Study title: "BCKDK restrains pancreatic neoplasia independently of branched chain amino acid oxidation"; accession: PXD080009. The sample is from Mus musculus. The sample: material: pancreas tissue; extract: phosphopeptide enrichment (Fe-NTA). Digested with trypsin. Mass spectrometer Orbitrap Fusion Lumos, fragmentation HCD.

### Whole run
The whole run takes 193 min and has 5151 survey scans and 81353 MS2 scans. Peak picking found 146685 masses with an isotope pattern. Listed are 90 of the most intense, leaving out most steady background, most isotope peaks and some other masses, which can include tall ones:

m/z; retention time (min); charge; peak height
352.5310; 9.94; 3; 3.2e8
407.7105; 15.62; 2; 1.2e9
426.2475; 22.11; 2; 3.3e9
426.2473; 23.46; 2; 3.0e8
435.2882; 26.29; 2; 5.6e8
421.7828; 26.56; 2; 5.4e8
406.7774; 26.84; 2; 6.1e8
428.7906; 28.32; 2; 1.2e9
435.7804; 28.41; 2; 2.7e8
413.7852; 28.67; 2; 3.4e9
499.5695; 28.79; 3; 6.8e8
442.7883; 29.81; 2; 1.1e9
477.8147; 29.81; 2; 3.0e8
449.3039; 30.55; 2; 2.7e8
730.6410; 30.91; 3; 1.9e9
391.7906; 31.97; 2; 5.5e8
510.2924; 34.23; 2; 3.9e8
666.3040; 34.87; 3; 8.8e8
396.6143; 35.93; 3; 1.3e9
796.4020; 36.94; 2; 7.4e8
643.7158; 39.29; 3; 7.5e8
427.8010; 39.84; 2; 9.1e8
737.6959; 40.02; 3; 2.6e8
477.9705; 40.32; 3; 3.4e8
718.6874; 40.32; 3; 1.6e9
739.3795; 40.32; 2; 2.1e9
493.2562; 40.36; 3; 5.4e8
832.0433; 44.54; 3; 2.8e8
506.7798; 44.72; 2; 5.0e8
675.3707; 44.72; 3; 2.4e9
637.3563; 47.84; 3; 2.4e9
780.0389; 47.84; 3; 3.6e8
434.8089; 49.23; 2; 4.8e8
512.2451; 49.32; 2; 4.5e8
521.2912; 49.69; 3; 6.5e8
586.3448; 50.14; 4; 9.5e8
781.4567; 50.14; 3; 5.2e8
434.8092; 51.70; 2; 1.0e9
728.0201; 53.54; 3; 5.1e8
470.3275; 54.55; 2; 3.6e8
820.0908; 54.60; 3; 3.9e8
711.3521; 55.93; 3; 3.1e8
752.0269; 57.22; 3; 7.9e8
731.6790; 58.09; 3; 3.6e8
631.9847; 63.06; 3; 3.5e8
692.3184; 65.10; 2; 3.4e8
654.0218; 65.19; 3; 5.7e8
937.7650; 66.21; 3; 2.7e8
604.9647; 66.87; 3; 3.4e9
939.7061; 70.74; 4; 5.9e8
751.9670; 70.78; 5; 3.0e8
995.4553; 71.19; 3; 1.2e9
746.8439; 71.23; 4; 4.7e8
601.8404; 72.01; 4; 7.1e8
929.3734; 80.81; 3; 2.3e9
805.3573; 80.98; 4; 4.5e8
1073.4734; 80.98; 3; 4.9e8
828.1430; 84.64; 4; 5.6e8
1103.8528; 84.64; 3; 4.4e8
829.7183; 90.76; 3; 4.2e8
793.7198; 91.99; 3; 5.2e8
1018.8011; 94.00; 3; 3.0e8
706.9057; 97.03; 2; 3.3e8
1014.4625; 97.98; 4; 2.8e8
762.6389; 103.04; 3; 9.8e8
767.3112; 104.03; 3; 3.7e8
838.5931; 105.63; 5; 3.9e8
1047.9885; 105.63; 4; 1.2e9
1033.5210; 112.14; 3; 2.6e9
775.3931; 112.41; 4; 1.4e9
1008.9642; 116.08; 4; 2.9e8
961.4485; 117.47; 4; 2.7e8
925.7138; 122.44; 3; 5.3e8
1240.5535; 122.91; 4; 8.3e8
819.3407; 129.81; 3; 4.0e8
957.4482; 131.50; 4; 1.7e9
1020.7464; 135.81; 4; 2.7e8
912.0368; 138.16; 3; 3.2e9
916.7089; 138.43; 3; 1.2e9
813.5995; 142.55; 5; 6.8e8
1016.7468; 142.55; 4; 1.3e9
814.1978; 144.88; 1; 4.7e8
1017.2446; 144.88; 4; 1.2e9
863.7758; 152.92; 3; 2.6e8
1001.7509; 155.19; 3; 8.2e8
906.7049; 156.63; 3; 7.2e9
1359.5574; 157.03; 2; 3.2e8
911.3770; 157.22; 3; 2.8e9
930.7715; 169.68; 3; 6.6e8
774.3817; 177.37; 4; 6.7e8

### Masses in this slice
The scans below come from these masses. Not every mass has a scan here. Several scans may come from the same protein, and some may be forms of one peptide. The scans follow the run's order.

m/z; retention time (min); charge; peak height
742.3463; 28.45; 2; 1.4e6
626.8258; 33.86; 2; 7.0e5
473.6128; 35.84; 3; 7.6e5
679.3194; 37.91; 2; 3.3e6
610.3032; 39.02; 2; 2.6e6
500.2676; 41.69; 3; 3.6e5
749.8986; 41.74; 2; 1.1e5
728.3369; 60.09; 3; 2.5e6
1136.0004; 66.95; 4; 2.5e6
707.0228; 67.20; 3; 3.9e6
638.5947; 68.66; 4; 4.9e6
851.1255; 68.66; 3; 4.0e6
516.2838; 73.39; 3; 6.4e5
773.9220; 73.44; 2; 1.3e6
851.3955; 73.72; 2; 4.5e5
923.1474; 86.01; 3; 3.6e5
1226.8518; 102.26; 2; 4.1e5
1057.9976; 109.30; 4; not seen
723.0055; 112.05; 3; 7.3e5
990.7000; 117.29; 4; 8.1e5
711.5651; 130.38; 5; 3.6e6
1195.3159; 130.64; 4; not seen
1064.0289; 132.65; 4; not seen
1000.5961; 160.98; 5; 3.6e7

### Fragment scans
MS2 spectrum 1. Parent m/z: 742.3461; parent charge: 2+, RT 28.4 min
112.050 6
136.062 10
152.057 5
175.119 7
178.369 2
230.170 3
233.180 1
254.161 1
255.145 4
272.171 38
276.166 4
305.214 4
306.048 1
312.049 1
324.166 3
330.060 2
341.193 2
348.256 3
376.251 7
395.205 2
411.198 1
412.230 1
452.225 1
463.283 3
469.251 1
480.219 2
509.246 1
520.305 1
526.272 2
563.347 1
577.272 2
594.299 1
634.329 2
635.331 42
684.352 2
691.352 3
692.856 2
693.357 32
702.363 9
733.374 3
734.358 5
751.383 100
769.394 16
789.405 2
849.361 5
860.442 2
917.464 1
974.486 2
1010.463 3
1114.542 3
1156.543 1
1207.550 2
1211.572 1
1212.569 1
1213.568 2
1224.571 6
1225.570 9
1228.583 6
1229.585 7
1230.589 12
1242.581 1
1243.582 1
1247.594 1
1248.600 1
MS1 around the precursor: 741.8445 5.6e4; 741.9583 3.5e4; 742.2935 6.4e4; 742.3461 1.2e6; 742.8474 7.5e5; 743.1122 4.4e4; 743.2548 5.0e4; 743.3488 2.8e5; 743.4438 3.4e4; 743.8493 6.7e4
Peptide candidates:
* (tmtpro)-ASGDPGAGGAS(ph)PR, 99%
From: Putative RNA-binding protein 15B (Rbm15b, Q6PHZ5)
Marked peaks:
112.050 6 unknown
136.062 10 unknown
152.057 5 unknown
175.119 7 y1
178.369 2 unknown
230.170 3 unknown
233.180 1 unknown
254.161 1 y2-H2O
255.145 4 y2-NH3
272.171 38 y2
276.166 4 unknown
305.214 4 cleaved tag
306.048 1 unknown
312.049 1 unknown
324.166 3 unknown
330.060 2 unknown
341.193 2 y3-H3PO4
348.256 3 a1
376.251 7 b1
395.205 2 unknown
411.198 1 int(PGAGGA)
412.230 1 y4-H3PO4
452.225 1 unknown
463.283 3 b2
469.251 1 y5-H3PO4
480.219 2 unknown
509.246 1 unknown
520.305 1 b3
526.272 2 y6-H3PO4
563.347 1 unknown
577.272 2 unknown
594.299 1 unknown
634.329 2 unknown
635.331 42 b4
684.352 2 unknown
691.352 3 unknown
692.856 2 unknown
693.357 32 precursor-H3PO4^2+
702.363 9 unknown
733.374 3 unknown
734.358 5 unknown
751.383 100 y9-H3PO4
769.394 16 unknown
789.405 2 b6
849.361 5 y9
860.442 2 b7
917.464 1 b8
974.486 2 b9
1010.463 3 y12-H3PO4
1114.542 3 b11-H3PO4
1156.543 1 unknown
1207.550 2 unknown
1211.572 1 unknown
1212.569 1 unknown
1213.568 2 unknown
1224.571 6 unknown
1225.570 9 unknown
1228.583 6 unknown
1229.585 7 unknown
1230.589 12 unknown
1242.581 1 unknown
1243.582 1 unknown
1247.594 1 unknown
1248.600 1 unknown

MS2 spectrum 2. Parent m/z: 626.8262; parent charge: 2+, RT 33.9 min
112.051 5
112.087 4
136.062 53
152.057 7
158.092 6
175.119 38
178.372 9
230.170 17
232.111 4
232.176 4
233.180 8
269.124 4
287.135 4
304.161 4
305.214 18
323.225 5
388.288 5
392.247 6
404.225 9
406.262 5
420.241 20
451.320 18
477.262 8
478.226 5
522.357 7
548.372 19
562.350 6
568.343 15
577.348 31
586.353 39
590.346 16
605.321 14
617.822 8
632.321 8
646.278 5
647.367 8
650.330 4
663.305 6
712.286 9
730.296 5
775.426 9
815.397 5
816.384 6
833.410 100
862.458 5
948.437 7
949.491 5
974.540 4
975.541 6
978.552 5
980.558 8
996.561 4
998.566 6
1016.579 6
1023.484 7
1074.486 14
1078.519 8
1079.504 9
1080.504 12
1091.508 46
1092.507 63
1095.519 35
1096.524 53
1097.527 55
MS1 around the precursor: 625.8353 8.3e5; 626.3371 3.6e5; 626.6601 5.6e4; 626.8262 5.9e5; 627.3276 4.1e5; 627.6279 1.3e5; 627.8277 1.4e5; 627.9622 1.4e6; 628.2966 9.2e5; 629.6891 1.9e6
Peptide candidates:
* (tmtpro)-DGLGQSSER, 99%
From: Leucine-rich repeat flightless-interacting protein 1 (Lrrfip1, Q3UZ39)
Marked peaks:
112.051 5 unknown
112.087 4 R-NH3 immonium
136.062 53 unknown
152.057 7 unknown
158.092 6 y1-NH3
175.119 38 y1
178.372 9 unknown
230.170 17 unknown
232.111 4 unknown
232.176 4 unknown
233.180 8 unknown
269.124 4 unknown
287.135 4 y2-NH3
304.161 4 y2
305.214 18 cleaved tag
323.225 5 unknown
388.288 5 unknown
392.247 6 a1
404.225 9 unknown
406.262 5 unknown
420.241 20 b1
451.320 18 unknown
477.262 8 b2
478.226 5 y4
522.357 7 unknown
548.372 19 unknown
562.350 6 a3
568.343 15 unknown
577.348 31 unknown
586.353 39 unknown
590.346 16 b3
605.321 14 unknown
617.822 8 precursor-H2O^2+
632.321 8 unknown
646.278 5 y6-NH3
647.367 8 b4
650.330 4 unknown
663.305 6 y6
712.286 9 unknown
730.296 5 unknown
775.426 9 b5
815.397 5 y8-H2O
816.384 6 y8-NH3
833.410 100 y8
862.458 5 b6
948.437 7 unknown
949.491 5 b7
974.540 4 unknown
975.541 6 unknown
978.552 5 unknown
980.558 8 unknown
996.561 4 unknown
998.566 6 unknown
1016.579 6 unknown
1023.484 7 unknown
1074.486 14 unknown
1078.519 8 unknown
1079.504 9 unknown
1080.504 12 unknown
1091.508 46 unknown
1092.507 63 unknown
1095.519 35 unknown
1096.524 53 unknown
1097.527 55 unknown

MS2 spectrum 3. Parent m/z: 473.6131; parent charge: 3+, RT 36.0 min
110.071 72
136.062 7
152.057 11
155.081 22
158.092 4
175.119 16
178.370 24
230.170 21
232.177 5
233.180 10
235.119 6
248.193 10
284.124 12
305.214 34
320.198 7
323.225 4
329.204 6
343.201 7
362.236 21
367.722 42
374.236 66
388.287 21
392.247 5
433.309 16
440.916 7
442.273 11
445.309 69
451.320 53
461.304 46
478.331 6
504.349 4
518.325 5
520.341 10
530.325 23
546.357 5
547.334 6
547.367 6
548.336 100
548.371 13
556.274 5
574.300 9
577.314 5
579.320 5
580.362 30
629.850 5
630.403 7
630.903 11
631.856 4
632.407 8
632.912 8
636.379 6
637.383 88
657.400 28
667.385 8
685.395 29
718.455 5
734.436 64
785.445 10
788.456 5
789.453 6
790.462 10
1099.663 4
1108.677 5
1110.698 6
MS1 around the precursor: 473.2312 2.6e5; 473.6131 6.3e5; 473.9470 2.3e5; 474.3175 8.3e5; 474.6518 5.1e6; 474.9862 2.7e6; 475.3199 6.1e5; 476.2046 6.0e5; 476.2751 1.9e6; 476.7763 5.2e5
Peptide candidates:
* (tmtpro)-GVSHPGEK(tmtpro), 99%
From: Leucine-rich repeat flightless-interacting protein 1 (Lrrfip1, Q3UZ39)
Marked peaks:
110.071 72 H immonium
136.062 7 unknown
152.057 11 unknown
155.081 22 int(PG)
158.092 4 unknown
175.119 16 unknown
178.370 24 unknown
230.170 21 unknown
232.177 5 unknown
233.180 10 unknown
235.119 6 int(HP)
248.193 10 unknown
284.124 12 int(PGE)
305.214 34 cleaved tag
320.198 7 unknown
323.225 4 unknown
329.204 6 unknown
343.201 7 b4^2+
362.236 21 b1
367.722 42 y4^2+
374.236 66 unknown
388.287 21 unknown
392.247 5 unknown
433.309 16 a2
440.916 7 unknown
442.273 11 unknown
445.309 69 unknown
451.320 53 y1
461.304 46 b2
478.331 6 unknown
504.349 4 unknown
518.325 5 unknown
520.341 10 a3
530.325 23 b3-H2O
546.357 5 unknown
547.334 6 unknown
547.367 6 unknown
548.336 100 b3
548.371 13 unknown
556.274 5 unknown
574.300 9 unknown
577.314 5 unknown
579.320 5 unknown
580.362 30 y2
629.850 5 unknown
630.403 7 unknown
630.903 11 unknown
631.856 4 unknown
632.407 8 unknown
632.912 8 unknown
636.379 6 unknown
637.383 88 y3
657.400 28 a4
667.385 8 b4-H2O
685.395 29 b4
718.455 5 unknown
734.436 64 y4
785.445 10 unknown
788.456 5 unknown
789.453 6 unknown
790.462 10 unknown
1099.663 4 unknown
1108.677 5 unknown
1110.698 6 unknown

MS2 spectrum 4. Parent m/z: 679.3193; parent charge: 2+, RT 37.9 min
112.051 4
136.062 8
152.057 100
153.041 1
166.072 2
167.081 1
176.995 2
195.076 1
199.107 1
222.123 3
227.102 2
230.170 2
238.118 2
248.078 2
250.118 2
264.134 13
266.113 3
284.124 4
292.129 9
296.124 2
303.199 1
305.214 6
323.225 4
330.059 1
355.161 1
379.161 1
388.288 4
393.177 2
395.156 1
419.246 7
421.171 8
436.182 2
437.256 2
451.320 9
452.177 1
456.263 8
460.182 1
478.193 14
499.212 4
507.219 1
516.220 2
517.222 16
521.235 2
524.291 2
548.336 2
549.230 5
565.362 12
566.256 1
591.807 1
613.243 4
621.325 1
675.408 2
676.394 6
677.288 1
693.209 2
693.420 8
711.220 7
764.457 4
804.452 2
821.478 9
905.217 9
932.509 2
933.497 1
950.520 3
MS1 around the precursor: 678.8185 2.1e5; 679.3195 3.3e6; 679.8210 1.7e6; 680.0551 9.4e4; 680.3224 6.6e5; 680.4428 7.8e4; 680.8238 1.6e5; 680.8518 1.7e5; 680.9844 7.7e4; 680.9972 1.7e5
Peptide candidates:
* (ac)-TS(ph)PEGAQNK(tmtpro), 95%
From: Leucine-rich repeat flightless-interacting protein 1 (Lrrfip1, Q3UZ39)
Marked peaks:
112.051 4 unknown
136.062 8 unknown
152.057 100 unknown
153.041 1 unknown
166.072 2 unknown
167.081 1 unknown
176.995 2 unknown
195.076 1 unknown
199.107 1 unknown
222.123 3 unknown
227.102 2 unknown
230.170 2 unknown
238.118 2 unknown
248.078 2 unknown
250.118 2 unknown
264.134 13 unknown
266.113 3 unknown
284.124 4 unknown
292.129 9 unknown
296.124 2 unknown
303.199 1 unknown
305.214 6 cleaved tag
323.225 4 unknown
330.059 1 unknown
355.161 1 unknown
379.161 1 unknown
388.288 4 unknown
393.177 2 unknown
395.156 1 unknown
419.246 7 unknown
421.171 8 unknown
436.182 2 unknown
437.256 2 unknown
451.320 9 y1
452.177 1 unknown
456.263 8 unknown
460.182 1 unknown
478.193 14 unknown
499.212 4 unknown
507.219 1 unknown
516.220 2 unknown
517.222 16 unknown
521.235 2 unknown
524.291 2 y7^2+
548.336 2 y2-NH3
549.230 5 unknown
565.362 12 y2
566.256 1 unknown
591.807 1 unknown
613.243 4 unknown
621.325 1 unknown
675.408 2 y3-H2O
676.394 6 y3-NH3
677.288 1 unknown
693.209 2 unknown
693.420 8 y3
711.220 7 unknown
764.457 4 y4
804.452 2 y5-NH3
821.478 9 y5
905.217 9 unknown
932.509 2 y6-H2O
933.497 1 y6-NH3
950.520 3 y6

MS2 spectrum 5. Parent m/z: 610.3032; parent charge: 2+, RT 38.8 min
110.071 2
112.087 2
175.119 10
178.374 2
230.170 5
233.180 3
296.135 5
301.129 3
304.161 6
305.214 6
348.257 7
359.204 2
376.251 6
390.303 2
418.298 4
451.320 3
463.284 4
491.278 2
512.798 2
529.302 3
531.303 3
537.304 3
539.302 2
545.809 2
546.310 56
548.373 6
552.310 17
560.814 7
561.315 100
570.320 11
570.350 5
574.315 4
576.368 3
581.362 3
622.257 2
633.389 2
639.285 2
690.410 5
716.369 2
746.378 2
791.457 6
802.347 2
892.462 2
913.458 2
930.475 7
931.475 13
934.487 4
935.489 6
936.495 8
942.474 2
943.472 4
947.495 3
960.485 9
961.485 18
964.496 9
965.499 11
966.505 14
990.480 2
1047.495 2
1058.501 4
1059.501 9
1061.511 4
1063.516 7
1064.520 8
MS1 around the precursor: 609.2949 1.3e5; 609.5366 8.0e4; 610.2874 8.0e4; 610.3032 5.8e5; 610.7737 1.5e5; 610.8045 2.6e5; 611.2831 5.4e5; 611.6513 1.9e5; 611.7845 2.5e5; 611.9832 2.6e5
Peptide candidates:
* (tmtpro)-ASLGGTSS(ph)R, 50%
* (tmtpro)-ASLGGTS(ph)SR, 35%
From: Leucine-rich repeat flightless-interacting protein 1 (Lrrfip1, Q3UZ39), if the peptide is right
Marked peaks under the best match:
110.071 2 unknown
112.087 2 R-NH3 immonium
175.119 10 y1
178.374 2 unknown
230.170 5 unknown
233.180 3 unknown
296.135 5 unknown
301.129 3 unknown
304.161 6 unknown
305.214 6 cleaved tag
348.257 7 a1
359.204 2 unknown
376.251 6 b1
390.303 2 unknown
418.298 4 unknown
451.320 3 unknown
463.284 4 b2
491.278 2 unknown
512.798 2 unknown
529.302 3 unknown
531.303 3 unknown
537.304 3 unknown
539.302 2 unknown
545.809 2 unknown
546.310 56 unknown
548.373 6 a3
552.310 17 unknown
560.814 7 unknown
561.315 100 precursor-H3PO4^2+
570.320 11 unknown
570.350 5 unknown
574.315 4 unknown
576.368 3 b3
581.362 3 unknown
622.257 2 unknown
633.389 2 b4
639.285 2 unknown
690.410 5 b5
716.369 2 unknown
746.378 2 y8-H3PO4
791.457 6 b6
802.347 2 unknown
892.462 2 unknown
913.458 2 unknown
930.475 7 unknown
931.475 13 unknown
934.487 4 unknown
935.489 6 unknown
936.495 8 unknown
942.474 2 unknown
943.472 4 unknown
947.495 3 unknown
960.485 9 unknown
961.485 18 unknown
964.496 9 unknown
965.499 11 unknown
966.505 14 unknown
990.480 2 unknown
1047.495 2 unknown
1058.501 4 unknown
1059.501 9 unknown
1061.511 4 unknown
1063.516 7 unknown
1064.520 8 unknown

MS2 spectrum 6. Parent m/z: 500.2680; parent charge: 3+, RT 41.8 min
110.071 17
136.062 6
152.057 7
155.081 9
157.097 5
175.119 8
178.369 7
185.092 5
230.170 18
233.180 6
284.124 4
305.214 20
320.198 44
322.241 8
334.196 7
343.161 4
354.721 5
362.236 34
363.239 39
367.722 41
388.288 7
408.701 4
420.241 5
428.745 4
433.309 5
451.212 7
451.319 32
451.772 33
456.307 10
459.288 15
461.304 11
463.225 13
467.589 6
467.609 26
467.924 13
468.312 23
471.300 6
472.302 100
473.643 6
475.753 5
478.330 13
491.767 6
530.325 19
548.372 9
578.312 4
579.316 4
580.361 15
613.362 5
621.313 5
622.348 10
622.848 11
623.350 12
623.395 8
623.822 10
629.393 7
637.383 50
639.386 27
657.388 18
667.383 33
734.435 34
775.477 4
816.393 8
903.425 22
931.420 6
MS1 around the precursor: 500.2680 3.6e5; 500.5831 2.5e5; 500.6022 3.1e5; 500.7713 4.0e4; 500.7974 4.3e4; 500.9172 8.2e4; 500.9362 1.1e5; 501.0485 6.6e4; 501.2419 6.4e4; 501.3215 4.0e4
Relative to scan 3, the neutral mass is about 79.96 Da heavier. Recurring here: that scan's b1, b2, y1, y2, y3, y4 and y4^2+.
Peptide candidates:
* (tmtpro)-GVS(ph)HPGEK(tmtpro), 99%
From: Leucine-rich repeat flightless-interacting protein 1 (Lrrfip1, Q3UZ39)
Marked peaks:
110.071 17 H immonium
136.062 6 unknown
152.057 7 unknown
155.081 9 unknown
157.097 5 unknown
175.119 8 unknown
178.369 7 unknown
185.092 5 unknown
230.170 18 unknown
233.180 6 unknown
284.124 4 int(PGE)
305.214 20 cleaved tag
320.198 44 unknown
322.241 8 unknown
334.196 7 b4-H3PO4^2+
343.161 4 unknown
354.721 5 unknown
362.236 34 b1
363.239 39 unknown
367.722 41 y4^2+
388.288 7 unknown
408.701 4 unknown
420.241 5 unknown
428.745 4 unknown
433.309 5 a2
451.212 7 b6-H2O^2+
451.319 32 y1
451.772 33 unknown
456.307 10 unknown
459.288 15 unknown
461.304 11 b2
463.225 13 unknown
467.589 6 unknown
467.609 26 precursor-H3PO4^3+
467.924 13 unknown
468.312 23 unknown
471.300 6 unknown
472.302 100 unknown
473.643 6 unknown
475.753 5 b7-H3PO4^2+
478.330 13 unknown
491.767 6 unknown
530.325 19 b3-H3PO4
548.372 9 unknown
578.312 4 unknown
579.316 4 unknown
580.361 15 y2
613.362 5 unknown
621.313 5 unknown
622.348 10 unknown
622.848 11 unknown
623.350 12 unknown
623.395 8 unknown
623.822 10 unknown
629.393 7 unknown
637.383 50 y3
639.386 27 unknown
657.388 18 unknown
667.383 33 b4-H3PO4
734.435 34 y4
775.477 4 unknown
816.393 8 unknown
903.425 22 unknown
931.420 6 unknown

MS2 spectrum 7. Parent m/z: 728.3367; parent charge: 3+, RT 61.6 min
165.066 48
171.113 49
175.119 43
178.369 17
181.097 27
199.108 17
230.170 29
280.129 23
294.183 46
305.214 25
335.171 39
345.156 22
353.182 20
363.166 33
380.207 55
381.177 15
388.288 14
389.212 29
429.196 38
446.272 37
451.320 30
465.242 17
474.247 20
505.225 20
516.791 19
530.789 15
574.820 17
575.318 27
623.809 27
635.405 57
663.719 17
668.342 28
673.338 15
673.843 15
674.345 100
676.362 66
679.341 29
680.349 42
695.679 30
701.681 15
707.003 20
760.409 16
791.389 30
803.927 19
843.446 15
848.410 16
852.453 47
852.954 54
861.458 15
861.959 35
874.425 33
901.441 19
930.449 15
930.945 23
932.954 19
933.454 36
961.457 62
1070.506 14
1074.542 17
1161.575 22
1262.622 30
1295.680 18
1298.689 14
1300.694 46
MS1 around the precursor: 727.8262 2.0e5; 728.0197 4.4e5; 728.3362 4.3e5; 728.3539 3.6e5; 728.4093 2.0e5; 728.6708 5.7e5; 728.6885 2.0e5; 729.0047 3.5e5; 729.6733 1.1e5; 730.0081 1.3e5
Peptide candidates:
* (tmtpro)-RGS(ph)GDTSISM(ox)DTEASIR, 99%
From: Leucine-rich repeat flightless-interacting protein 1 (Lrrfip1, Q3UZ39)
Marked peaks:
165.066 48 unknown
171.113 49 unknown
175.119 43 y1
178.369 17 unknown
181.097 27 unknown
199.108 17 unknown
230.170 29 unknown
280.129 23 unknown
294.183 46 b3-H3PO4^2+
305.214 25 cleaved tag
335.171 39 unknown
345.156 22 unknown
353.182 20 unknown
363.166 33 b4-NH3^2+
380.207 55 b5-H3PO4^2+
381.177 15 unknown
388.288 14 unknown
389.212 29 unknown
429.196 38 b5^2+
446.272 37 y4
451.320 30 unknown
465.242 17 unknown
474.247 20 b7-H3PO4^2+
505.225 20 unknown
516.791 19 unknown
530.789 15 b8-H3PO4^2+
574.820 17 unknown
575.318 27 y5
623.809 27 unknown
635.405 57 unknown
663.719 17 unknown
668.342 28 unknown
673.338 15 unknown
673.843 15 unknown
674.345 100 unknown
676.362 66 y6
679.341 29 unknown
680.349 42 unknown
695.679 30 precursor-H3PO4^3+
701.681 15 unknown
707.003 20 precursor-CH4SO^3+
760.409 16 unknown
791.389 30 y7
803.927 19 unknown
843.446 15 unknown
848.410 16 unknown
852.453 47 unknown
852.954 54 unknown
861.458 15 unknown
861.959 35 unknown
874.425 33 y8-CH4SO
901.441 19 unknown
930.449 15 unknown
930.945 23 unknown
932.954 19 unknown
933.454 36 unknown
961.457 62 y9-CH4SO
1070.506 14 unknown
1074.542 17 y10-CH4SO
1161.575 22 y11-CH4SO
1262.622 30 y12-CH4SO
1295.680 18 unknown
1298.689 14 unknown
1300.694 46 unknown

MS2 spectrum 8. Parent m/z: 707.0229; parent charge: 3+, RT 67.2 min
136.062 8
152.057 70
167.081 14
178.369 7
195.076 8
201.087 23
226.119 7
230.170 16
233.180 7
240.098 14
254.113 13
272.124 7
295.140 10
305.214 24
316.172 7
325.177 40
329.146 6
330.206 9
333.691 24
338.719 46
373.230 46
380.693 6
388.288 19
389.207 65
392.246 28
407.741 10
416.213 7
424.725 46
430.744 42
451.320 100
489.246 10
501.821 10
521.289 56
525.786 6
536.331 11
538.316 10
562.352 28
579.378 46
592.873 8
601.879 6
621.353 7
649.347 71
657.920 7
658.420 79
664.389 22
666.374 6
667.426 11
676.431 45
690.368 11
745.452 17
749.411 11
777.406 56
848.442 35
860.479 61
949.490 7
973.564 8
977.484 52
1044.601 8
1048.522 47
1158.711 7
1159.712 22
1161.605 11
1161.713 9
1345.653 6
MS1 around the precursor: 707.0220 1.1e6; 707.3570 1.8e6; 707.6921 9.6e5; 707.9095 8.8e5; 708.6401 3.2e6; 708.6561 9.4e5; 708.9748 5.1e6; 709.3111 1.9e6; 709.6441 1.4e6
Peptide candidates:
* (tmtpro)-SEQQAEALDS(ph)PQK(tmtpro), 99%
From: Leucine-rich repeat flightless-interacting protein 1 (Lrrfip1, Q3UZ39)
Marked peaks:
136.062 8 unknown
152.057 70 unknown
167.081 14 unknown
178.369 7 unknown
195.076 8 unknown
201.087 23 int(AE)
226.119 7 int(PQ)
230.170 16 unknown
233.180 7 unknown
240.098 14 unknown
254.113 13 int(AEA-H2O)
272.124 7 int(AEA)
295.140 10 unknown
305.214 24 cleaved tag
316.172 7 unknown
325.177 40 unknown
329.146 6 int(QAE)
330.206 9 y3-NH3^2+
333.691 24 unknown
338.719 46 y3^2+
373.230 46 y4-H3PO4^2+
380.693 6 unknown
388.288 19 unknown
389.207 65 unknown
392.246 28 b1
407.741 10 unknown
416.213 7 unknown
424.725 46 unknown
430.744 42 y5-H3PO4^2+
451.320 100 y1
489.246 10 unknown
501.821 10 unknown
521.289 56 b2
525.786 6 unknown
536.331 11 unknown
538.316 10 unknown
562.352 28 y2-NH3
579.378 46 y2
592.873 8 unknown
601.879 6 unknown
621.353 7 a3
649.347 71 b3
657.920 7 unknown
658.420 79 y3-H2O
664.389 22 unknown
666.374 6 unknown
667.426 11 unknown
676.431 45 y3
690.368 11 unknown
745.452 17 y4-H3PO4
749.411 11 a4
777.406 56 b4
848.442 35 b5
860.479 61 y5-H3PO4
949.490 7 a6
973.564 8 y6-H3PO4
977.484 52 b6
1044.601 8 y7-H3PO4
1048.522 47 b7
1158.711 7 unknown
1159.712 22 unknown
1161.605 11 b8
1161.713 9 unknown
1345.653 6 b10-H3PO4

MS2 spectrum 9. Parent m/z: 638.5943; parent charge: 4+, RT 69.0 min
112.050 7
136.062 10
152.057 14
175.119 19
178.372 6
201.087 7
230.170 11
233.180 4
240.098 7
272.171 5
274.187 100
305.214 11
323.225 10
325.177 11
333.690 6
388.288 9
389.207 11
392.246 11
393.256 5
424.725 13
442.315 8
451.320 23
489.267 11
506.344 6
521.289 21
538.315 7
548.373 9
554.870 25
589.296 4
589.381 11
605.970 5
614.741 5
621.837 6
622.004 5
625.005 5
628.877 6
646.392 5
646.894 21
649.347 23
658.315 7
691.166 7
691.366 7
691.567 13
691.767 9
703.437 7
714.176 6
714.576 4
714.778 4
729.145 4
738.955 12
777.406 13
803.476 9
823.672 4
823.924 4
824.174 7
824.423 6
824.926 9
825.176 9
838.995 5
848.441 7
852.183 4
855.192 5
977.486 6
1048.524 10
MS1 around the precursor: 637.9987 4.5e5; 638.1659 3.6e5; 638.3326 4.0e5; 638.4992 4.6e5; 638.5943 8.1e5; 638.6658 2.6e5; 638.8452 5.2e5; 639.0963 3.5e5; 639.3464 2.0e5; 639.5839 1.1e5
Against scan 8, this peptide measures about 432.30 Da heavier. The peaks in common include that scan's b1, b2, b3, b4, b5, b6, b7 and y1. Moved by the same mass, divided by the ion's charge: scan 8's y3^2+ to 554.870 (y4^2+ here).
Peptide candidates:
* (tmtpro)-SEQQAEALDS(ph)PQK(tmtpro)K(tmtpro), 99%
From: Leucine-rich repeat flightless-interacting protein 1 (Lrrfip1, Q3UZ39)
Marked peaks:
112.050 7 unknown
136.062 10 unknown
152.057 14 unknown
175.119 19 unknown
178.372 6 unknown
201.087 7 unknown
230.170 11 unknown
233.180 4 unknown
240.098 7 unknown
272.171 5 unknown
274.187 100 unknown
305.214 11 cleaved tag
323.225 10 unknown
325.177 11 unknown
333.690 6 unknown
388.288 9 unknown
389.207 11 unknown
392.246 11 b1
393.256 5 unknown
424.725 13 unknown
442.315 8 y2^2+
451.320 23 y1
489.267 11 unknown
506.344 6 y3^2+
521.289 21 b2
538.315 7 unknown
548.373 9 unknown
554.870 25 y4^2+
589.296 4 unknown
589.381 11 y5-H3PO4^2+
605.970 5 unknown
614.741 5 unknown
621.837 6 unknown
622.004 5 unknown
625.005 5 unknown
628.877 6 unknown
646.392 5 unknown
646.894 21 y6-H3PO4^2+
649.347 23 b3
658.315 7 unknown
691.166 7 unknown
691.366 7 unknown
691.567 13 unknown
691.767 9 unknown
703.437 7 y7-H3PO4^2+
714.176 6 unknown
714.576 4 unknown
714.778 4 unknown
729.145 4 unknown
738.955 12 y8-H3PO4^2+
777.406 13 b4
803.476 9 y9-H3PO4^2+
823.672 4 unknown
823.924 4 unknown
824.174 7 unknown
824.423 6 unknown
824.926 9 unknown
825.176 9 unknown
838.995 5 y10-H3PO4^2+
848.441 7 b5
852.183 4 unknown
855.192 5 unknown
977.486 6 b6
1048.524 10 b7

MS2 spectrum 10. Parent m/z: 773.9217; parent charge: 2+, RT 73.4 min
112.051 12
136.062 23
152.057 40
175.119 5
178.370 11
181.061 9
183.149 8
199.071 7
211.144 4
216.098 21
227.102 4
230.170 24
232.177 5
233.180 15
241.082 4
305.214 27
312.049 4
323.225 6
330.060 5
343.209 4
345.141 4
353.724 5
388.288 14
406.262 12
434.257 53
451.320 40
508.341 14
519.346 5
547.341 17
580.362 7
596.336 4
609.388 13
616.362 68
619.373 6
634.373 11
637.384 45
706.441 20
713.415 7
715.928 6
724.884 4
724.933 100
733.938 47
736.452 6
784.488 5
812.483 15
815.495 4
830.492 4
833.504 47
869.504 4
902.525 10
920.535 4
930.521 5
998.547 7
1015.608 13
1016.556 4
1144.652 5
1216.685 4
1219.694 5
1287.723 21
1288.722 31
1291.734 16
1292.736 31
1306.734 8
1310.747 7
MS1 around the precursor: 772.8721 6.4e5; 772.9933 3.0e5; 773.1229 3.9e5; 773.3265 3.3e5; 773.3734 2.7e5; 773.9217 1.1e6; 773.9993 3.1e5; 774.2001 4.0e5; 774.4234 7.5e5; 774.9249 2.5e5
Peptide candidates:
* (tmtpro)-EIS(ph)PVGEK(tmtpro), 99%
From: Leucine-rich repeat flightless-interacting protein 1 (Lrrfip1, Q3UZ39)
Marked peaks:
112.051 12 unknown
136.062 23 unknown
152.057 40 unknown
175.119 5 unknown
178.370 11 unknown
181.061 9 unknown
183.149 8 unknown
199.071 7 unknown
211.144 4 unknown
216.098 21 unknown
227.102 4 unknown
230.170 24 unknown
232.177 5 unknown
233.180 15 unknown
241.082 4 unknown
305.214 27 cleaved tag
312.049 4 unknown
323.225 6 unknown
330.060 5 unknown
343.209 4 unknown
345.141 4 unknown
353.724 5 unknown
388.288 14 unknown
406.262 12 a1
434.257 53 b1
451.320 40 y1
508.341 14 unknown
519.346 5 a2
547.341 17 b2
580.362 7 y2
596.336 4 unknown
609.388 13 unknown
616.362 68 b3-H3PO4
619.373 6 y3-H2O
634.373 11 unknown
637.384 45 y3
706.441 20 unknown
713.415 7 b4-H3PO4
715.928 6 unknown
724.884 4 unknown
724.933 100 precursor-H3PO4^2+
733.938 47 unknown
736.452 6 y4
784.488 5 unknown
812.483 15 b5-H3PO4
815.495 4 y5-H2O
830.492 4 unknown
833.504 47 y5
869.504 4 b6-H3PO4
902.525 10 y6-H3PO4
920.535 4 unknown
930.521 5 unknown
998.547 7 b7-H3PO4
1015.608 13 y7-H3PO4
1016.556 4 unknown
1144.652 5 unknown
1216.685 4 unknown
1219.694 5 unknown
1287.723 21 unknown
1288.722 31 unknown
1291.734 16 unknown
1292.736 31 unknown
1306.734 8 unknown
1310.747 7 unknown

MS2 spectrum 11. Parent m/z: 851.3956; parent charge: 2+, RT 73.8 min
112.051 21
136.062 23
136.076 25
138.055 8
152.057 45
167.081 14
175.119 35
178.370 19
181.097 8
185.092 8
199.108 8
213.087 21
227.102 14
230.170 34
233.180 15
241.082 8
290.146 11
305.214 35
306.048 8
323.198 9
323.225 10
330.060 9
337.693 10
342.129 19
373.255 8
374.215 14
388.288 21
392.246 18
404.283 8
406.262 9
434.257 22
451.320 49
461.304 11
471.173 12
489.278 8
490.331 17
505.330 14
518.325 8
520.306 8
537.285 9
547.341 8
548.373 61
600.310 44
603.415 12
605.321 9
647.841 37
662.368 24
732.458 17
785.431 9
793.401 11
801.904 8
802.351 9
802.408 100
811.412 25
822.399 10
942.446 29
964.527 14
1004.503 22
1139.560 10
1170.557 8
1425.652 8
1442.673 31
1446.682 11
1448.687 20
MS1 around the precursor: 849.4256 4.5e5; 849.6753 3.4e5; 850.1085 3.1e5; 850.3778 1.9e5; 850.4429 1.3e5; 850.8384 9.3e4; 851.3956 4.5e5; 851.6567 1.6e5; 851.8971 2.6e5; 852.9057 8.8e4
Peptide candidates:
* (tmtpro)-EIDC(cam)LS(ph)PEAQR, 99%
From: Leucine-rich repeat flightless-interacting protein 1 (Lrrfip1, Q3UZ39)
Marked peaks:
112.051 21 unknown
136.062 23 unknown
136.076 25 unknown
138.055 8 unknown
152.057 45 unknown
167.081 14 unknown
175.119 35 y1
178.370 19 unknown
181.097 8 unknown
185.092 8 unknown
199.108 8 unknown
213.087 21 unknown
227.102 14 unknown
230.170 34 unknown
233.180 15 unknown
241.082 8 unknown
290.146 11 unknown
305.214 35 cleaved tag
306.048 8 unknown
323.198 9 unknown
323.225 10 unknown
330.060 9 unknown
337.693 10 unknown
342.129 19 unknown
373.255 8 unknown
374.215 14 y3
388.288 21 unknown
392.246 18 unknown
404.283 8 unknown
406.262 9 a1
434.257 22 b1
451.320 49 unknown
461.304 11 unknown
471.173 12 unknown
489.278 8 unknown
490.331 17 unknown
505.330 14 unknown
518.325 8 unknown
520.306 8 unknown
537.285 9 unknown
547.341 8 b2
548.373 61 unknown
600.310 44 y5
603.415 12 unknown
605.321 9 unknown
647.841 37 unknown
662.368 24 b3
732.458 17 unknown
785.431 9 unknown
793.401 11 unknown
801.904 8 unknown
802.351 9 unknown
802.408 100 precursor-H3PO4^2+
811.412 25 unknown
822.399 10 b4
942.446 29 y8-H3PO4
964.527 14 unknown
1004.503 22 b6-H3PO4
1139.560 10 unknown
1170.557 8 y10-H3PO4
1425.652 8 unknown
1442.673 31 unknown
1446.682 11 unknown
1448.687 20 unknown

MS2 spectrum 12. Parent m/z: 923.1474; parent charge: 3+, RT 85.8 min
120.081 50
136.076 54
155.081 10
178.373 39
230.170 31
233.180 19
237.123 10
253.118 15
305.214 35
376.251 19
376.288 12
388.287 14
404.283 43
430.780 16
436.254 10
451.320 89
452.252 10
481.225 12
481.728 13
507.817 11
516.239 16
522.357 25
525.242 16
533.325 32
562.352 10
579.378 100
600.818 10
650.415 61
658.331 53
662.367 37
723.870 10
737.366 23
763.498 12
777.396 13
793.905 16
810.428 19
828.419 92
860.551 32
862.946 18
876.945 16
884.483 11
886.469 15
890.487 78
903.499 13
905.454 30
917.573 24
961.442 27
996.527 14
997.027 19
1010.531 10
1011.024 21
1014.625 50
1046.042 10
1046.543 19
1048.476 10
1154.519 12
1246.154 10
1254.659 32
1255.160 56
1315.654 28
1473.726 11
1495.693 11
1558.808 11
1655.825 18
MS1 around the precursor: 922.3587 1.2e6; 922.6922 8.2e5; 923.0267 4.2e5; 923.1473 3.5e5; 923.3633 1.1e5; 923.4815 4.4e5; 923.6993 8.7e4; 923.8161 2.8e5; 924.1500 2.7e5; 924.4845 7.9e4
Peptide candidates:
* (tmtpro)-AENQRPAEDSALS(ph)PGPLAGAK(tmtpro), 99%
From: Leucine-rich repeat flightless-interacting protein 1 (Lrrfip1, Q3UZ39)
Marked peaks:
120.081 50 unknown
136.076 54 unknown
155.081 10 int(PG)
178.373 39 unknown
230.170 31 unknown
233.180 19 unknown
237.123 10 unknown
253.118 15 unknown
305.214 35 cleaved tag
376.251 19 b1
376.288 12 unknown
388.287 14 unknown
404.283 43 unknown
430.780 16 y6^2+
436.254 10 int(PGPLA)
451.320 89 y1
452.252 10 b5^2+
481.225 12 unknown
481.728 13 unknown
507.817 11 y8^2+
516.239 16 unknown
522.357 25 y2
525.242 16 unknown
533.325 32 unknown
562.352 10 y3-NH3
579.378 100 y3
600.818 10 b8^2+
650.415 61 y4
658.331 53 b9^2+
662.367 37 unknown
723.870 10 unknown
737.366 23 b11^2+
763.498 12 y5
777.396 13 unknown
793.905 16 b12^2+
810.428 19 unknown
828.419 92 b13-H3PO4^2+
860.551 32 y6
862.946 18 unknown
876.945 16 b14-H3PO4^2+
884.483 11 unknown
886.469 15 b5-NH3
890.487 78 precursor-H3PO4^3+
903.499 13 b5
905.454 30 b15-H3PO4^2+
917.573 24 y7
961.442 27 unknown
996.527 14 unknown
997.027 19 unknown
1010.531 10 b17-H3PO4^2+
1011.024 21 y17^2+
1014.625 50 y8
1046.042 10 b18-H3PO4^2+
1046.543 19 b18-H3PO4^2+ 13C
1048.476 10 unknown
1154.519 12 unknown
1246.154 10 unknown
1254.659 32 unknown
1255.160 56 unknown
1315.654 28 b9
1473.726 11 b11
1495.693 11 unknown
1558.808 11 unknown
1655.825 18 b13-H3PO4

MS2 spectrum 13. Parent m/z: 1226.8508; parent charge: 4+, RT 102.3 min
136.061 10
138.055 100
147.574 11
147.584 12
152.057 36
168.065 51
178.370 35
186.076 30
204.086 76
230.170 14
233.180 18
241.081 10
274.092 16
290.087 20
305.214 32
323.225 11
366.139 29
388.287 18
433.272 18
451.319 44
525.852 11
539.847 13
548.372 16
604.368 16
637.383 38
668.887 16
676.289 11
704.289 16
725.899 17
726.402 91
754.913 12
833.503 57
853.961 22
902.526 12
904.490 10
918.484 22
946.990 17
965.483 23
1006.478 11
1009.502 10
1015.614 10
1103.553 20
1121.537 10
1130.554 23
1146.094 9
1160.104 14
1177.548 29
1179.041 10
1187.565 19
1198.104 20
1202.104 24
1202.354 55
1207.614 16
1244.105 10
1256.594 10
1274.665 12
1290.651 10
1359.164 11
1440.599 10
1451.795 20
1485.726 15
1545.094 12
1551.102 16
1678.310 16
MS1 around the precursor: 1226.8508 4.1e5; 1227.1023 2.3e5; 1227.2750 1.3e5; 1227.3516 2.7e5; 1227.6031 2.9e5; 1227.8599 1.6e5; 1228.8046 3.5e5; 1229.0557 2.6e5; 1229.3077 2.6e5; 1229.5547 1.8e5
Peptide candidates:
* (tmtpro)-QNK(tmtpro)VEEDGPTEGPTDILDQNSPQC(cam)EDREIS(ph)PVGEK(tmtpro) with an M+1 precursor, 98%
From: Leucine-rich repeat flightless-interacting protein 1 (Lrrfip1, Q3UZ39)
Marked peaks:
136.061 10 unknown
138.055 100 unknown
147.574 11 unknown
147.584 12 unknown
152.057 36 unknown
168.065 51 unknown
178.370 35 unknown
186.076 30 unknown
204.086 76 unknown
230.170 14 unknown
233.180 18 unknown
241.081 10 unknown
274.092 16 unknown
290.087 20 unknown
305.214 32 cleaved tag
323.225 11 unknown
366.139 29 unknown
388.287 18 unknown
433.272 18 b1
451.319 44 y1
525.852 11 unknown
539.847 13 b4^2+
548.372 16 unknown
604.368 16 b5^2+
637.383 38 y3
668.887 16 b6^2+
676.289 11 unknown
704.289 16 unknown
725.899 17 unknown
726.402 91 b7^2+
754.913 12 b8^2+
833.503 57 y5
853.961 22 b10^2+
902.526 12 y6-H3PO4
904.490 10 unknown
918.484 22 b11^2+
946.990 17 b12^2+
965.483 23 y14-H3PO4^2+
1006.478 11 unknown
1009.502 10 unknown
1015.614 10 y7-H3PO4
1103.553 20 b15^2+
1121.537 10 unknown
1130.554 23 unknown
1146.094 9 unknown
1160.104 14 b16^2+
1177.548 29 unknown
1179.041 10 y17^2+
1187.565 19 y18-H3PO4^2+
1198.104 20 unknown
1202.104 24 precursor-H3PO4^4+
1202.354 55 precursor-H3PO4^4+ 13C
1207.614 16 unknown
1244.105 10 y19-H3PO4^2+
1256.594 10 unknown
1274.665 12 unknown
1290.651 10 unknown
1359.164 11 unknown
1440.599 10 unknown
1451.795 20 b7
1485.726 15 y24-H3PO4^2+
1545.094 12 unknown
1551.102 16 unknown
1678.310 16 unknown

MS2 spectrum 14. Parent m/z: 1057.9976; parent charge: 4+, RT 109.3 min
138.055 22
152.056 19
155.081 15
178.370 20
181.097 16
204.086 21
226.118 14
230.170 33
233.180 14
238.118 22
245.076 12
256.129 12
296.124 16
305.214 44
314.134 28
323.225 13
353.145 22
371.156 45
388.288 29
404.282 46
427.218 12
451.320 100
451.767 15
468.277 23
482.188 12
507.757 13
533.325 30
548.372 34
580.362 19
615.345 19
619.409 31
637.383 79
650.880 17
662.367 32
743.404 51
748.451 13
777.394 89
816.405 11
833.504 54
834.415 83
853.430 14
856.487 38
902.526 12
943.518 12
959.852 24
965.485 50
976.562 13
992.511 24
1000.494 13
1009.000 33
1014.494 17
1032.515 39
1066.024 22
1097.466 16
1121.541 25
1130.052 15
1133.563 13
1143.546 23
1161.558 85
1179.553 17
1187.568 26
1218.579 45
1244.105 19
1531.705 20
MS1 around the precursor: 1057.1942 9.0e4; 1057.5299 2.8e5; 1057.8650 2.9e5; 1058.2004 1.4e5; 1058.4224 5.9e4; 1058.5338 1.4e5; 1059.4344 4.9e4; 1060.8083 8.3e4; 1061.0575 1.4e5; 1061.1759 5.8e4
Against scan 10, this peptide measures about 2682.13 Da heavier. The peaks in common include that scan's y1, y2, y3 and y5.
Peptide candidates:
* (tmtpro)-VEEDGPTEGPTDILDQNSPQC(cam)EDREIS(ph)PVGEK(tmtpro), 99%
From: Leucine-rich repeat flightless-interacting protein 1 (Lrrfip1, Q3UZ39)
Marked peaks:
138.055 22 unknown
152.056 19 unknown
155.081 15 int(GP)
178.370 20 unknown
181.097 16 unknown
204.086 21 unknown
226.118 14 int(PQ)
230.170 33 unknown
233.180 14 unknown
238.118 22 int(GPT-H2O)
245.076 12 int(ED)
256.129 12 int(GPT)
296.124 16 int(PTD-H2O)
305.214 44 cleaved tag
314.134 28 int(PTD)
323.225 13 unknown
353.145 22 unknown
371.156 45 int(DGPT)
388.288 29 unknown
404.282 46 b1
427.218 12 int(PTDI)
451.320 100 y1
451.767 15 y6-H3PO4^2+
468.277 23 unknown
482.188 12 unknown
507.757 13 unknown
533.325 30 b2
548.372 34 unknown
580.362 19 y2
615.345 19 unknown
619.409 31 unknown
637.383 79 y3
650.880 17 y9-H3PO4^2+
662.367 32 b3
743.404 51 unknown
748.451 13 unknown
777.394 89 b4
816.405 11 b5-H2O
833.504 54 y5
834.415 83 b5
853.430 14 unknown
856.487 38 unknown
902.526 12 y6-H3PO4
943.518 12 unknown
959.852 24 unknown
965.485 50 y14-H3PO4^2+
976.562 13 unknown
992.511 24 unknown
1000.494 13 y6
1009.000 33 y15-H3PO4^2+
1014.494 17 unknown
1032.515 39 b7
1066.024 22 y16-H3PO4^2+
1097.466 16 unknown
1121.541 25 unknown
1130.052 15 y17-H3PO4^2+
1133.563 13 a8
1143.546 23 b8-H2O
1161.558 85 b8
1179.553 17 unknown
1187.568 26 y18-H3PO4^2+
1218.579 45 b9
1244.105 19 y19-H3PO4^2+
1531.705 20 b12

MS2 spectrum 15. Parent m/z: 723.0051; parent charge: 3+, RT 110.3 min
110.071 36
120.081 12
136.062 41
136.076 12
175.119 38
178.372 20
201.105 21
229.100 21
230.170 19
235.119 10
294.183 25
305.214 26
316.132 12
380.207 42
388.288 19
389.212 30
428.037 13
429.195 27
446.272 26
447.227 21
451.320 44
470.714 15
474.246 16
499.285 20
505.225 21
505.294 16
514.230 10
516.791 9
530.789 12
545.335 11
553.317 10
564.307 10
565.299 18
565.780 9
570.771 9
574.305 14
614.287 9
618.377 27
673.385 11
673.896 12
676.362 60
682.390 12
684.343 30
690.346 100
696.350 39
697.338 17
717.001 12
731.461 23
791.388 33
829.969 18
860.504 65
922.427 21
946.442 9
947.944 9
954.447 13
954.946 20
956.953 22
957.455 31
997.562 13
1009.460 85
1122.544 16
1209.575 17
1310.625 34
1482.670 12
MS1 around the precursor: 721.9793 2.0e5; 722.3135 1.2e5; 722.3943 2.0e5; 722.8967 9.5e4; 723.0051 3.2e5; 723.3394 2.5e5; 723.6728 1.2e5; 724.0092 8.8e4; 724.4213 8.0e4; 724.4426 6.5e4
Relative to scan 7, the neutral mass is about 15.99 Da lighter. Recurring here: scan 7's b5^2+, y1, y4, y6 and y7.
Peptide candidates:
* (tmtpro)-RGS(ph)GDTSISMDTEASIR, 99%
From: Leucine-rich repeat flightless-interacting protein 1 (Lrrfip1, Q3UZ39)
Marked peaks:
110.071 36 unknown
120.081 12 unknown
136.062 41 unknown
136.076 12 unknown
175.119 38 y1
178.372 20 unknown
201.105 21 unknown
229.100 21 unknown
230.170 19 unknown
235.119 10 unknown
294.183 25 b3-H3PO4^2+
305.214 26 cleaved tag
316.132 12 unknown
380.207 42 b5-H3PO4^2+
388.288 19 unknown
389.212 30 unknown
428.037 13 unknown
429.195 27 b5^2+
446.272 26 y4
447.227 21 unknown
451.320 44 unknown
470.714 15 b6-H2O^2+
474.246 16 b7-H3PO4^2+
499.285 20 unknown
505.225 21 unknown
505.294 16 unknown
514.230 10 b7-H2O^2+
516.791 9 unknown
530.789 12 b8-H3PO4^2+
545.335 11 unknown
553.317 10 unknown
564.307 10 unknown
565.299 18 unknown
565.780 9 unknown
570.771 9 b8-H2O^2+
574.305 14 b9-H3PO4^2+
614.287 9 b9-H2O^2+
618.377 27 unknown
673.385 11 unknown
673.896 12 unknown
676.362 60 y6
682.390 12 unknown
684.343 30 unknown
690.346 100 precursor-H3PO4^3+
696.350 39 unknown
697.338 17 b11-H3PO4^2+
717.001 12 precursor-H2O^3+
731.461 23 unknown
791.388 33 y7
829.969 18 unknown
860.504 65 unknown
922.427 21 y8
946.442 9 unknown
947.944 9 unknown
954.447 13 unknown
954.946 20 unknown
956.953 22 unknown
957.455 31 unknown
997.562 13 unknown
1009.460 85 y9
1122.544 16 y10
1209.575 17 y11
1310.625 34 y12
1482.670 12 y14

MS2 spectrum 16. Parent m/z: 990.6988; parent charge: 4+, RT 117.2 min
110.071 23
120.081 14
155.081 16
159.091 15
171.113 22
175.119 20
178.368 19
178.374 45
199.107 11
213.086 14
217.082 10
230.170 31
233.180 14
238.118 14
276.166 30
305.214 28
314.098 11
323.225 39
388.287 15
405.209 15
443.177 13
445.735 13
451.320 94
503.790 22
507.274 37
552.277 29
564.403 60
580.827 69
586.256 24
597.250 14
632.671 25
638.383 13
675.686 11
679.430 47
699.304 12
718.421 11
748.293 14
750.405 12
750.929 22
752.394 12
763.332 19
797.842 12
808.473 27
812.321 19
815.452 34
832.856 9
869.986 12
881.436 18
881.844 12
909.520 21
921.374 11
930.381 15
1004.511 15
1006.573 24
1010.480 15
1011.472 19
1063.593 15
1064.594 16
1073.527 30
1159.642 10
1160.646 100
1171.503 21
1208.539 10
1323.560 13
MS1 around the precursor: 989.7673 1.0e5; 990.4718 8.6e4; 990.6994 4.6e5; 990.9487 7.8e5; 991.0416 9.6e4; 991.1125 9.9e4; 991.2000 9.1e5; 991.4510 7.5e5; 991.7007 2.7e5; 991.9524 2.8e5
Peptide candidates:
* (tmtpro)-SDSRAS(ph)NS(ph)PEQSSC(cam)LEGLDSEVPGPTEDLK(tmtpro), 90%
* (tmtpro)-SDS(ph)RASNS(ph)PEQSSC(cam)LEGLDSEVPGPTEDLK(tmtpro), 5%
From: Leucine-rich repeat flightless-interacting protein 1 (Lrrfip1, Q3UZ39)
Marked peaks under the best match:
110.071 23 unknown
120.081 14 unknown
155.081 16 int(PG)
159.091 15 unknown
171.113 22 int(GL)
175.119 20 unknown
178.368 19 unknown
178.374 45 unknown
199.107 11 int(PT)
213.086 14 unknown
217.082 10 int(SE)
230.170 31 unknown
233.180 14 unknown
238.118 14 unknown
276.166 30 unknown
305.214 28 cleaved tag
314.098 11 unknown
323.225 39 unknown
388.287 15 unknown
405.209 15 unknown
443.177 13 int(PTED)
445.735 13 b6-H3PO4^2+
451.320 94 y1
503.790 22 y6^2+
507.274 37 b2
552.277 29 unknown
564.403 60 y2
580.827 69 y8^2+
586.256 24 b8-H3PO4^2+
597.250 14 int(PGPTED)
632.671 25 unknown
638.383 13 unknown
675.686 11 unknown
679.430 47 y3
699.304 12 b10-H3PO4^2+
718.421 11 unknown
748.293 14 b10^2+
750.405 12 b4
750.929 22 unknown
752.394 12 unknown
763.332 19 b11-H3PO4^2+
797.842 12 unknown
808.473 27 y4
812.321 19 b11^2+
815.452 34 unknown
832.856 9 unknown
869.986 12 unknown
881.436 18 unknown
881.844 12 unknown
909.520 21 y5
921.374 11 unknown
930.381 15 b14-H3PO4^2+
1004.511 15 b7-H3PO4
1006.573 24 y6
1010.480 15 unknown
1011.472 19 unknown
1063.593 15 y7
1064.594 16 y7 13C
1073.527 30 y17-NH3^2+
1159.642 10 unknown
1160.646 100 y8
1171.503 21 b8-H3PO4
1208.539 10 unknown
1323.560 13 unknown

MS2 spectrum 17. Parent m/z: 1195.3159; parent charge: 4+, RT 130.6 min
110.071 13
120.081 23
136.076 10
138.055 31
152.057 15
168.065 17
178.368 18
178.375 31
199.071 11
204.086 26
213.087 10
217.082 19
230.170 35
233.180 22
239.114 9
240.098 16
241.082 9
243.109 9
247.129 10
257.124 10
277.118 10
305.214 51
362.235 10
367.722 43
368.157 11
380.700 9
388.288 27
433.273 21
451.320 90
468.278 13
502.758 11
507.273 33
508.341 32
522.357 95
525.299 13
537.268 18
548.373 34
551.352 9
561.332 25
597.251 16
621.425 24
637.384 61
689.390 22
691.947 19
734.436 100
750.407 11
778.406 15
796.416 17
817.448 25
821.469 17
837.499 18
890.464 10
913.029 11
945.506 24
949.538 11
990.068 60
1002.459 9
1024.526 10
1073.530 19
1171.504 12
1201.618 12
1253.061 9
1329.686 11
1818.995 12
Relative to scan 16, the neutral mass is about 818.47 Da heavier. The peaks in common include that scan's b2, b4 and y1. Moved by the same mass, divided by the ion's charge: that scan's y6^2+ to 913.029 (y11^2+ here), y8^2+ to 990.068 (y13^2+ here).
Peptide candidates:
* (tmtpro)-SDSRAS(ph)NS(ph)PEQSSC(cam)LEGLDSEVPGPTEDLK(tmtpro)TDLGK(tmtpro), 75%
From: Leucine-rich repeat flightless-interacting protein 1 (Lrrfip1, Q3UZ39), if the peptide is right
Marked peaks:
110.071 13 unknown
120.081 23 unknown
136.076 10 unknown
138.055 31 unknown
152.057 15 unknown
168.065 17 unknown
178.368 18 unknown
178.375 31 unknown
199.071 11 unknown
204.086 26 unknown
213.087 10 unknown
217.082 19 unknown
230.170 35 unknown
233.180 22 unknown
239.114 9 unknown
240.098 16 unknown
241.082 9 unknown
243.109 9 unknown
247.129 10 unknown
257.124 10 unknown
277.118 10 unknown
305.214 51 cleaved tag
362.235 10 unknown
367.722 43 unknown
368.157 11 unknown
380.700 9 unknown
388.288 27 unknown
433.273 21 unknown
451.320 90 y1
468.278 13 unknown
502.758 11 b7-H3PO4^2+
507.273 33 b2
508.341 32 y2
522.357 95 unknown
525.299 13 unknown
537.268 18 unknown
548.373 34 unknown
551.352 9 unknown
561.332 25 unknown
597.251 16 int(PGPTED)
621.425 24 y3
637.384 61 unknown
689.390 22 unknown
691.947 19 y7^2+
734.436 100 unknown
750.407 11 b4
778.406 15 unknown
796.416 17 unknown
817.448 25 unknown
821.469 17 unknown
837.499 18 y5
890.464 10 b6-H3PO4
913.029 11 y11^2+
945.506 24 unknown
949.538 11 unknown
990.068 60 y13^2+
1002.459 9 unknown
1024.526 10 unknown
1073.530 19 unknown
1171.504 12 b8-H3PO4
1201.618 12 unknown
1253.061 9 unknown
1329.686 11 unknown
1818.995 12 unknown

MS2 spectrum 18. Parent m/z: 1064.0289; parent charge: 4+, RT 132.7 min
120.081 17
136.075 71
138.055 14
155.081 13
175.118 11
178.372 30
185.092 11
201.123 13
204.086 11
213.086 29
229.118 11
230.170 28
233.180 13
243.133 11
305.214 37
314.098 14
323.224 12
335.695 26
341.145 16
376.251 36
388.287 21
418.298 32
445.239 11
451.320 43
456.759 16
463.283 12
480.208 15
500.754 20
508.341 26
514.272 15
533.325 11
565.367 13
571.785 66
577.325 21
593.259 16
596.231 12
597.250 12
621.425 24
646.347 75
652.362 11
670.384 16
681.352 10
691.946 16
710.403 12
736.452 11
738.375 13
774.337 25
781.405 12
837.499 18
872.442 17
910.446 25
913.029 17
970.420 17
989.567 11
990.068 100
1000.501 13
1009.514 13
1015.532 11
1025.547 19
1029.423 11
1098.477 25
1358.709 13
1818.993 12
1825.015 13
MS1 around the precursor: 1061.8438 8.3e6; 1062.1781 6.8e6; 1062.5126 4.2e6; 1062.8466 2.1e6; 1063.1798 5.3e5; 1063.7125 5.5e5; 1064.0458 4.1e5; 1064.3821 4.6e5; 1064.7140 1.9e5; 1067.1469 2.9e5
Peptide candidates:
* (tmtpro)-ASNS(ph)PEQSSC(cam)LEGLDSEVPGPTEDLK(tmtpro)TDLGK(tmtpro), 90%
From: Leucine-rich repeat flightless-interacting protein 1 (Lrrfip1, Q3UZ39)
Marked peaks:
120.081 17 unknown
136.075 71 unknown
138.055 14 unknown
155.081 13 unknown
175.118 11 unknown
178.372 30 unknown
185.092 11 unknown
201.123 13 unknown
204.086 11 unknown
213.086 29 unknown
229.118 11 unknown
230.170 28 unknown
233.180 13 unknown
243.133 11 unknown
305.214 37 cleaved tag
314.098 14 unknown
323.224 12 unknown
335.695 26 unknown
341.145 16 unknown
376.251 36 b1
388.287 21 unknown
418.298 32 unknown
445.239 11 unknown
451.320 43 y1
456.759 16 unknown
463.283 12 b2
480.208 15 unknown
500.754 20 unknown
508.341 26 y2
514.272 15 unknown
533.325 11 unknown
565.367 13 unknown
571.785 66 unknown
577.325 21 b3
593.259 16 unknown
596.231 12 unknown
597.250 12 int(PGPTED)
621.425 24 y3
646.347 75 b4-H3PO4
652.362 11 unknown
670.384 16 unknown
681.352 10 unknown
691.946 16 y7^2+
710.403 12 unknown
736.452 11 y4
738.375 13 unknown
774.337 25 unknown
781.405 12 unknown
837.499 18 y5
872.442 17 b6-H3PO4
910.446 25 unknown
913.029 17 y11^2+
970.420 17 b6
989.567 11 unknown
990.068 100 y13^2+
1000.501 13 b7-H3PO4
1009.514 13 unknown
1015.532 11 unknown
1025.547 19 unknown
1029.423 11 unknown
1098.477 25 b7
1358.709 13 unknown
1818.993 12 unknown
1825.015 13 unknown

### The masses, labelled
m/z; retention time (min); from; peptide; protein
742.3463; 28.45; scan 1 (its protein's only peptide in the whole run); (tmtpro)-ASGDPGAGGAS(ph)PR; Rbm15b (rests on one peptide)
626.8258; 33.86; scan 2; (tmtpro)-DGLGQSSER; Lrrfip1
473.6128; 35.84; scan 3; (tmtpro)-GVSHPGEK(tmtpro); Lrrfip1
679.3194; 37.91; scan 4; (ac)-TS(ph)PEGAQNK(tmtpro); Lrrfip1
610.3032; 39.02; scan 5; (tmtpro)-ASLGGTSS(ph)R (only a guess); Lrrfip1, if the peptide is right
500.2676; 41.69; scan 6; (tmtpro)-GVS(ph)HPGEK(tmtpro); Lrrfip1
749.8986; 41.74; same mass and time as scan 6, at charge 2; (tmtpro)-GVS(ph)HPGEK(tmtpro); Lrrfip1
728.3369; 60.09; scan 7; (tmtpro)-RGS(ph)GDTSISM(ox)DTEASIR; Lrrfip1
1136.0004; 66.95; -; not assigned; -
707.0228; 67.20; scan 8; (tmtpro)-SEQQAEALDS(ph)PQK(tmtpro); Lrrfip1
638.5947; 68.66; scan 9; (tmtpro)-SEQQAEALDS(ph)PQK(tmtpro)K(tmtpro); Lrrfip1
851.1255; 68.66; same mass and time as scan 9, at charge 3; (tmtpro)-SEQQAEALDS(ph)PQK(tmtpro)K(tmtpro); Lrrfip1
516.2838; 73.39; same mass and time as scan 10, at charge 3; (tmtpro)-EIS(ph)PVGEK(tmtpro); Lrrfip1
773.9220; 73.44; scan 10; (tmtpro)-EIS(ph)PVGEK(tmtpro); Lrrfip1
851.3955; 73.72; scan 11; (tmtpro)-EIDC(cam)LS(ph)PEAQR; Lrrfip1
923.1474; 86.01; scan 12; (tmtpro)-AENQRPAEDSALS(ph)PGPLAGAK(tmtpro); Lrrfip1
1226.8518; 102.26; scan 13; (tmtpro)-QNK(tmtpro)VEEDGPTEGPTDILDQNSPQC(cam)EDREIS(ph)PVGEK(tmtpro) with an M+1 precursor; Lrrfip1
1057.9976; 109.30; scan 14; (tmtpro)-VEEDGPTEGPTDILDQNSPQC(cam)EDREIS(ph)PVGEK(tmtpro); Lrrfip1
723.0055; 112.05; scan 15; (tmtpro)-RGS(ph)GDTSISMDTEASIR; Lrrfip1
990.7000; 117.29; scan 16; (tmtpro)-SDSRAS(ph)NS(ph)PEQSSC(cam)LEGLDSEVPGPTEDLK(tmtpro) (site uncertain); Lrrfip1
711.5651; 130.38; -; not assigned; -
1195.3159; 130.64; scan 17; (tmtpro)-SDSRAS(ph)NS(ph)PEQSSC(cam)LEGLDSEVPGPTEDLK(tmtpro)TDLGK(tmtpro) (uncertain); Lrrfip1, if the peptide is right
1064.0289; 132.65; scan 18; (tmtpro)-ASNS(ph)PEQSSC(cam)LEGLDSEVPGPTEDLK(tmtpro)TDLGK(tmtpro); Lrrfip1
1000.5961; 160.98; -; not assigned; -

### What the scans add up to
- Scans 2, 3, 4, 6, 7, 8, 9, 10, 11, 12, 13, 14, 15, 16 and 18: 13 peptides of Leucine-rich repeat flightless-interacting protein 1 (Lrrfip1, Q3UZ39). These scans cover residues 2-21, 86-102, 282-310, 341-375, 447-455, 538-551 and 629-663 of its 729 residues. Scans 5 and 17 may belong here too.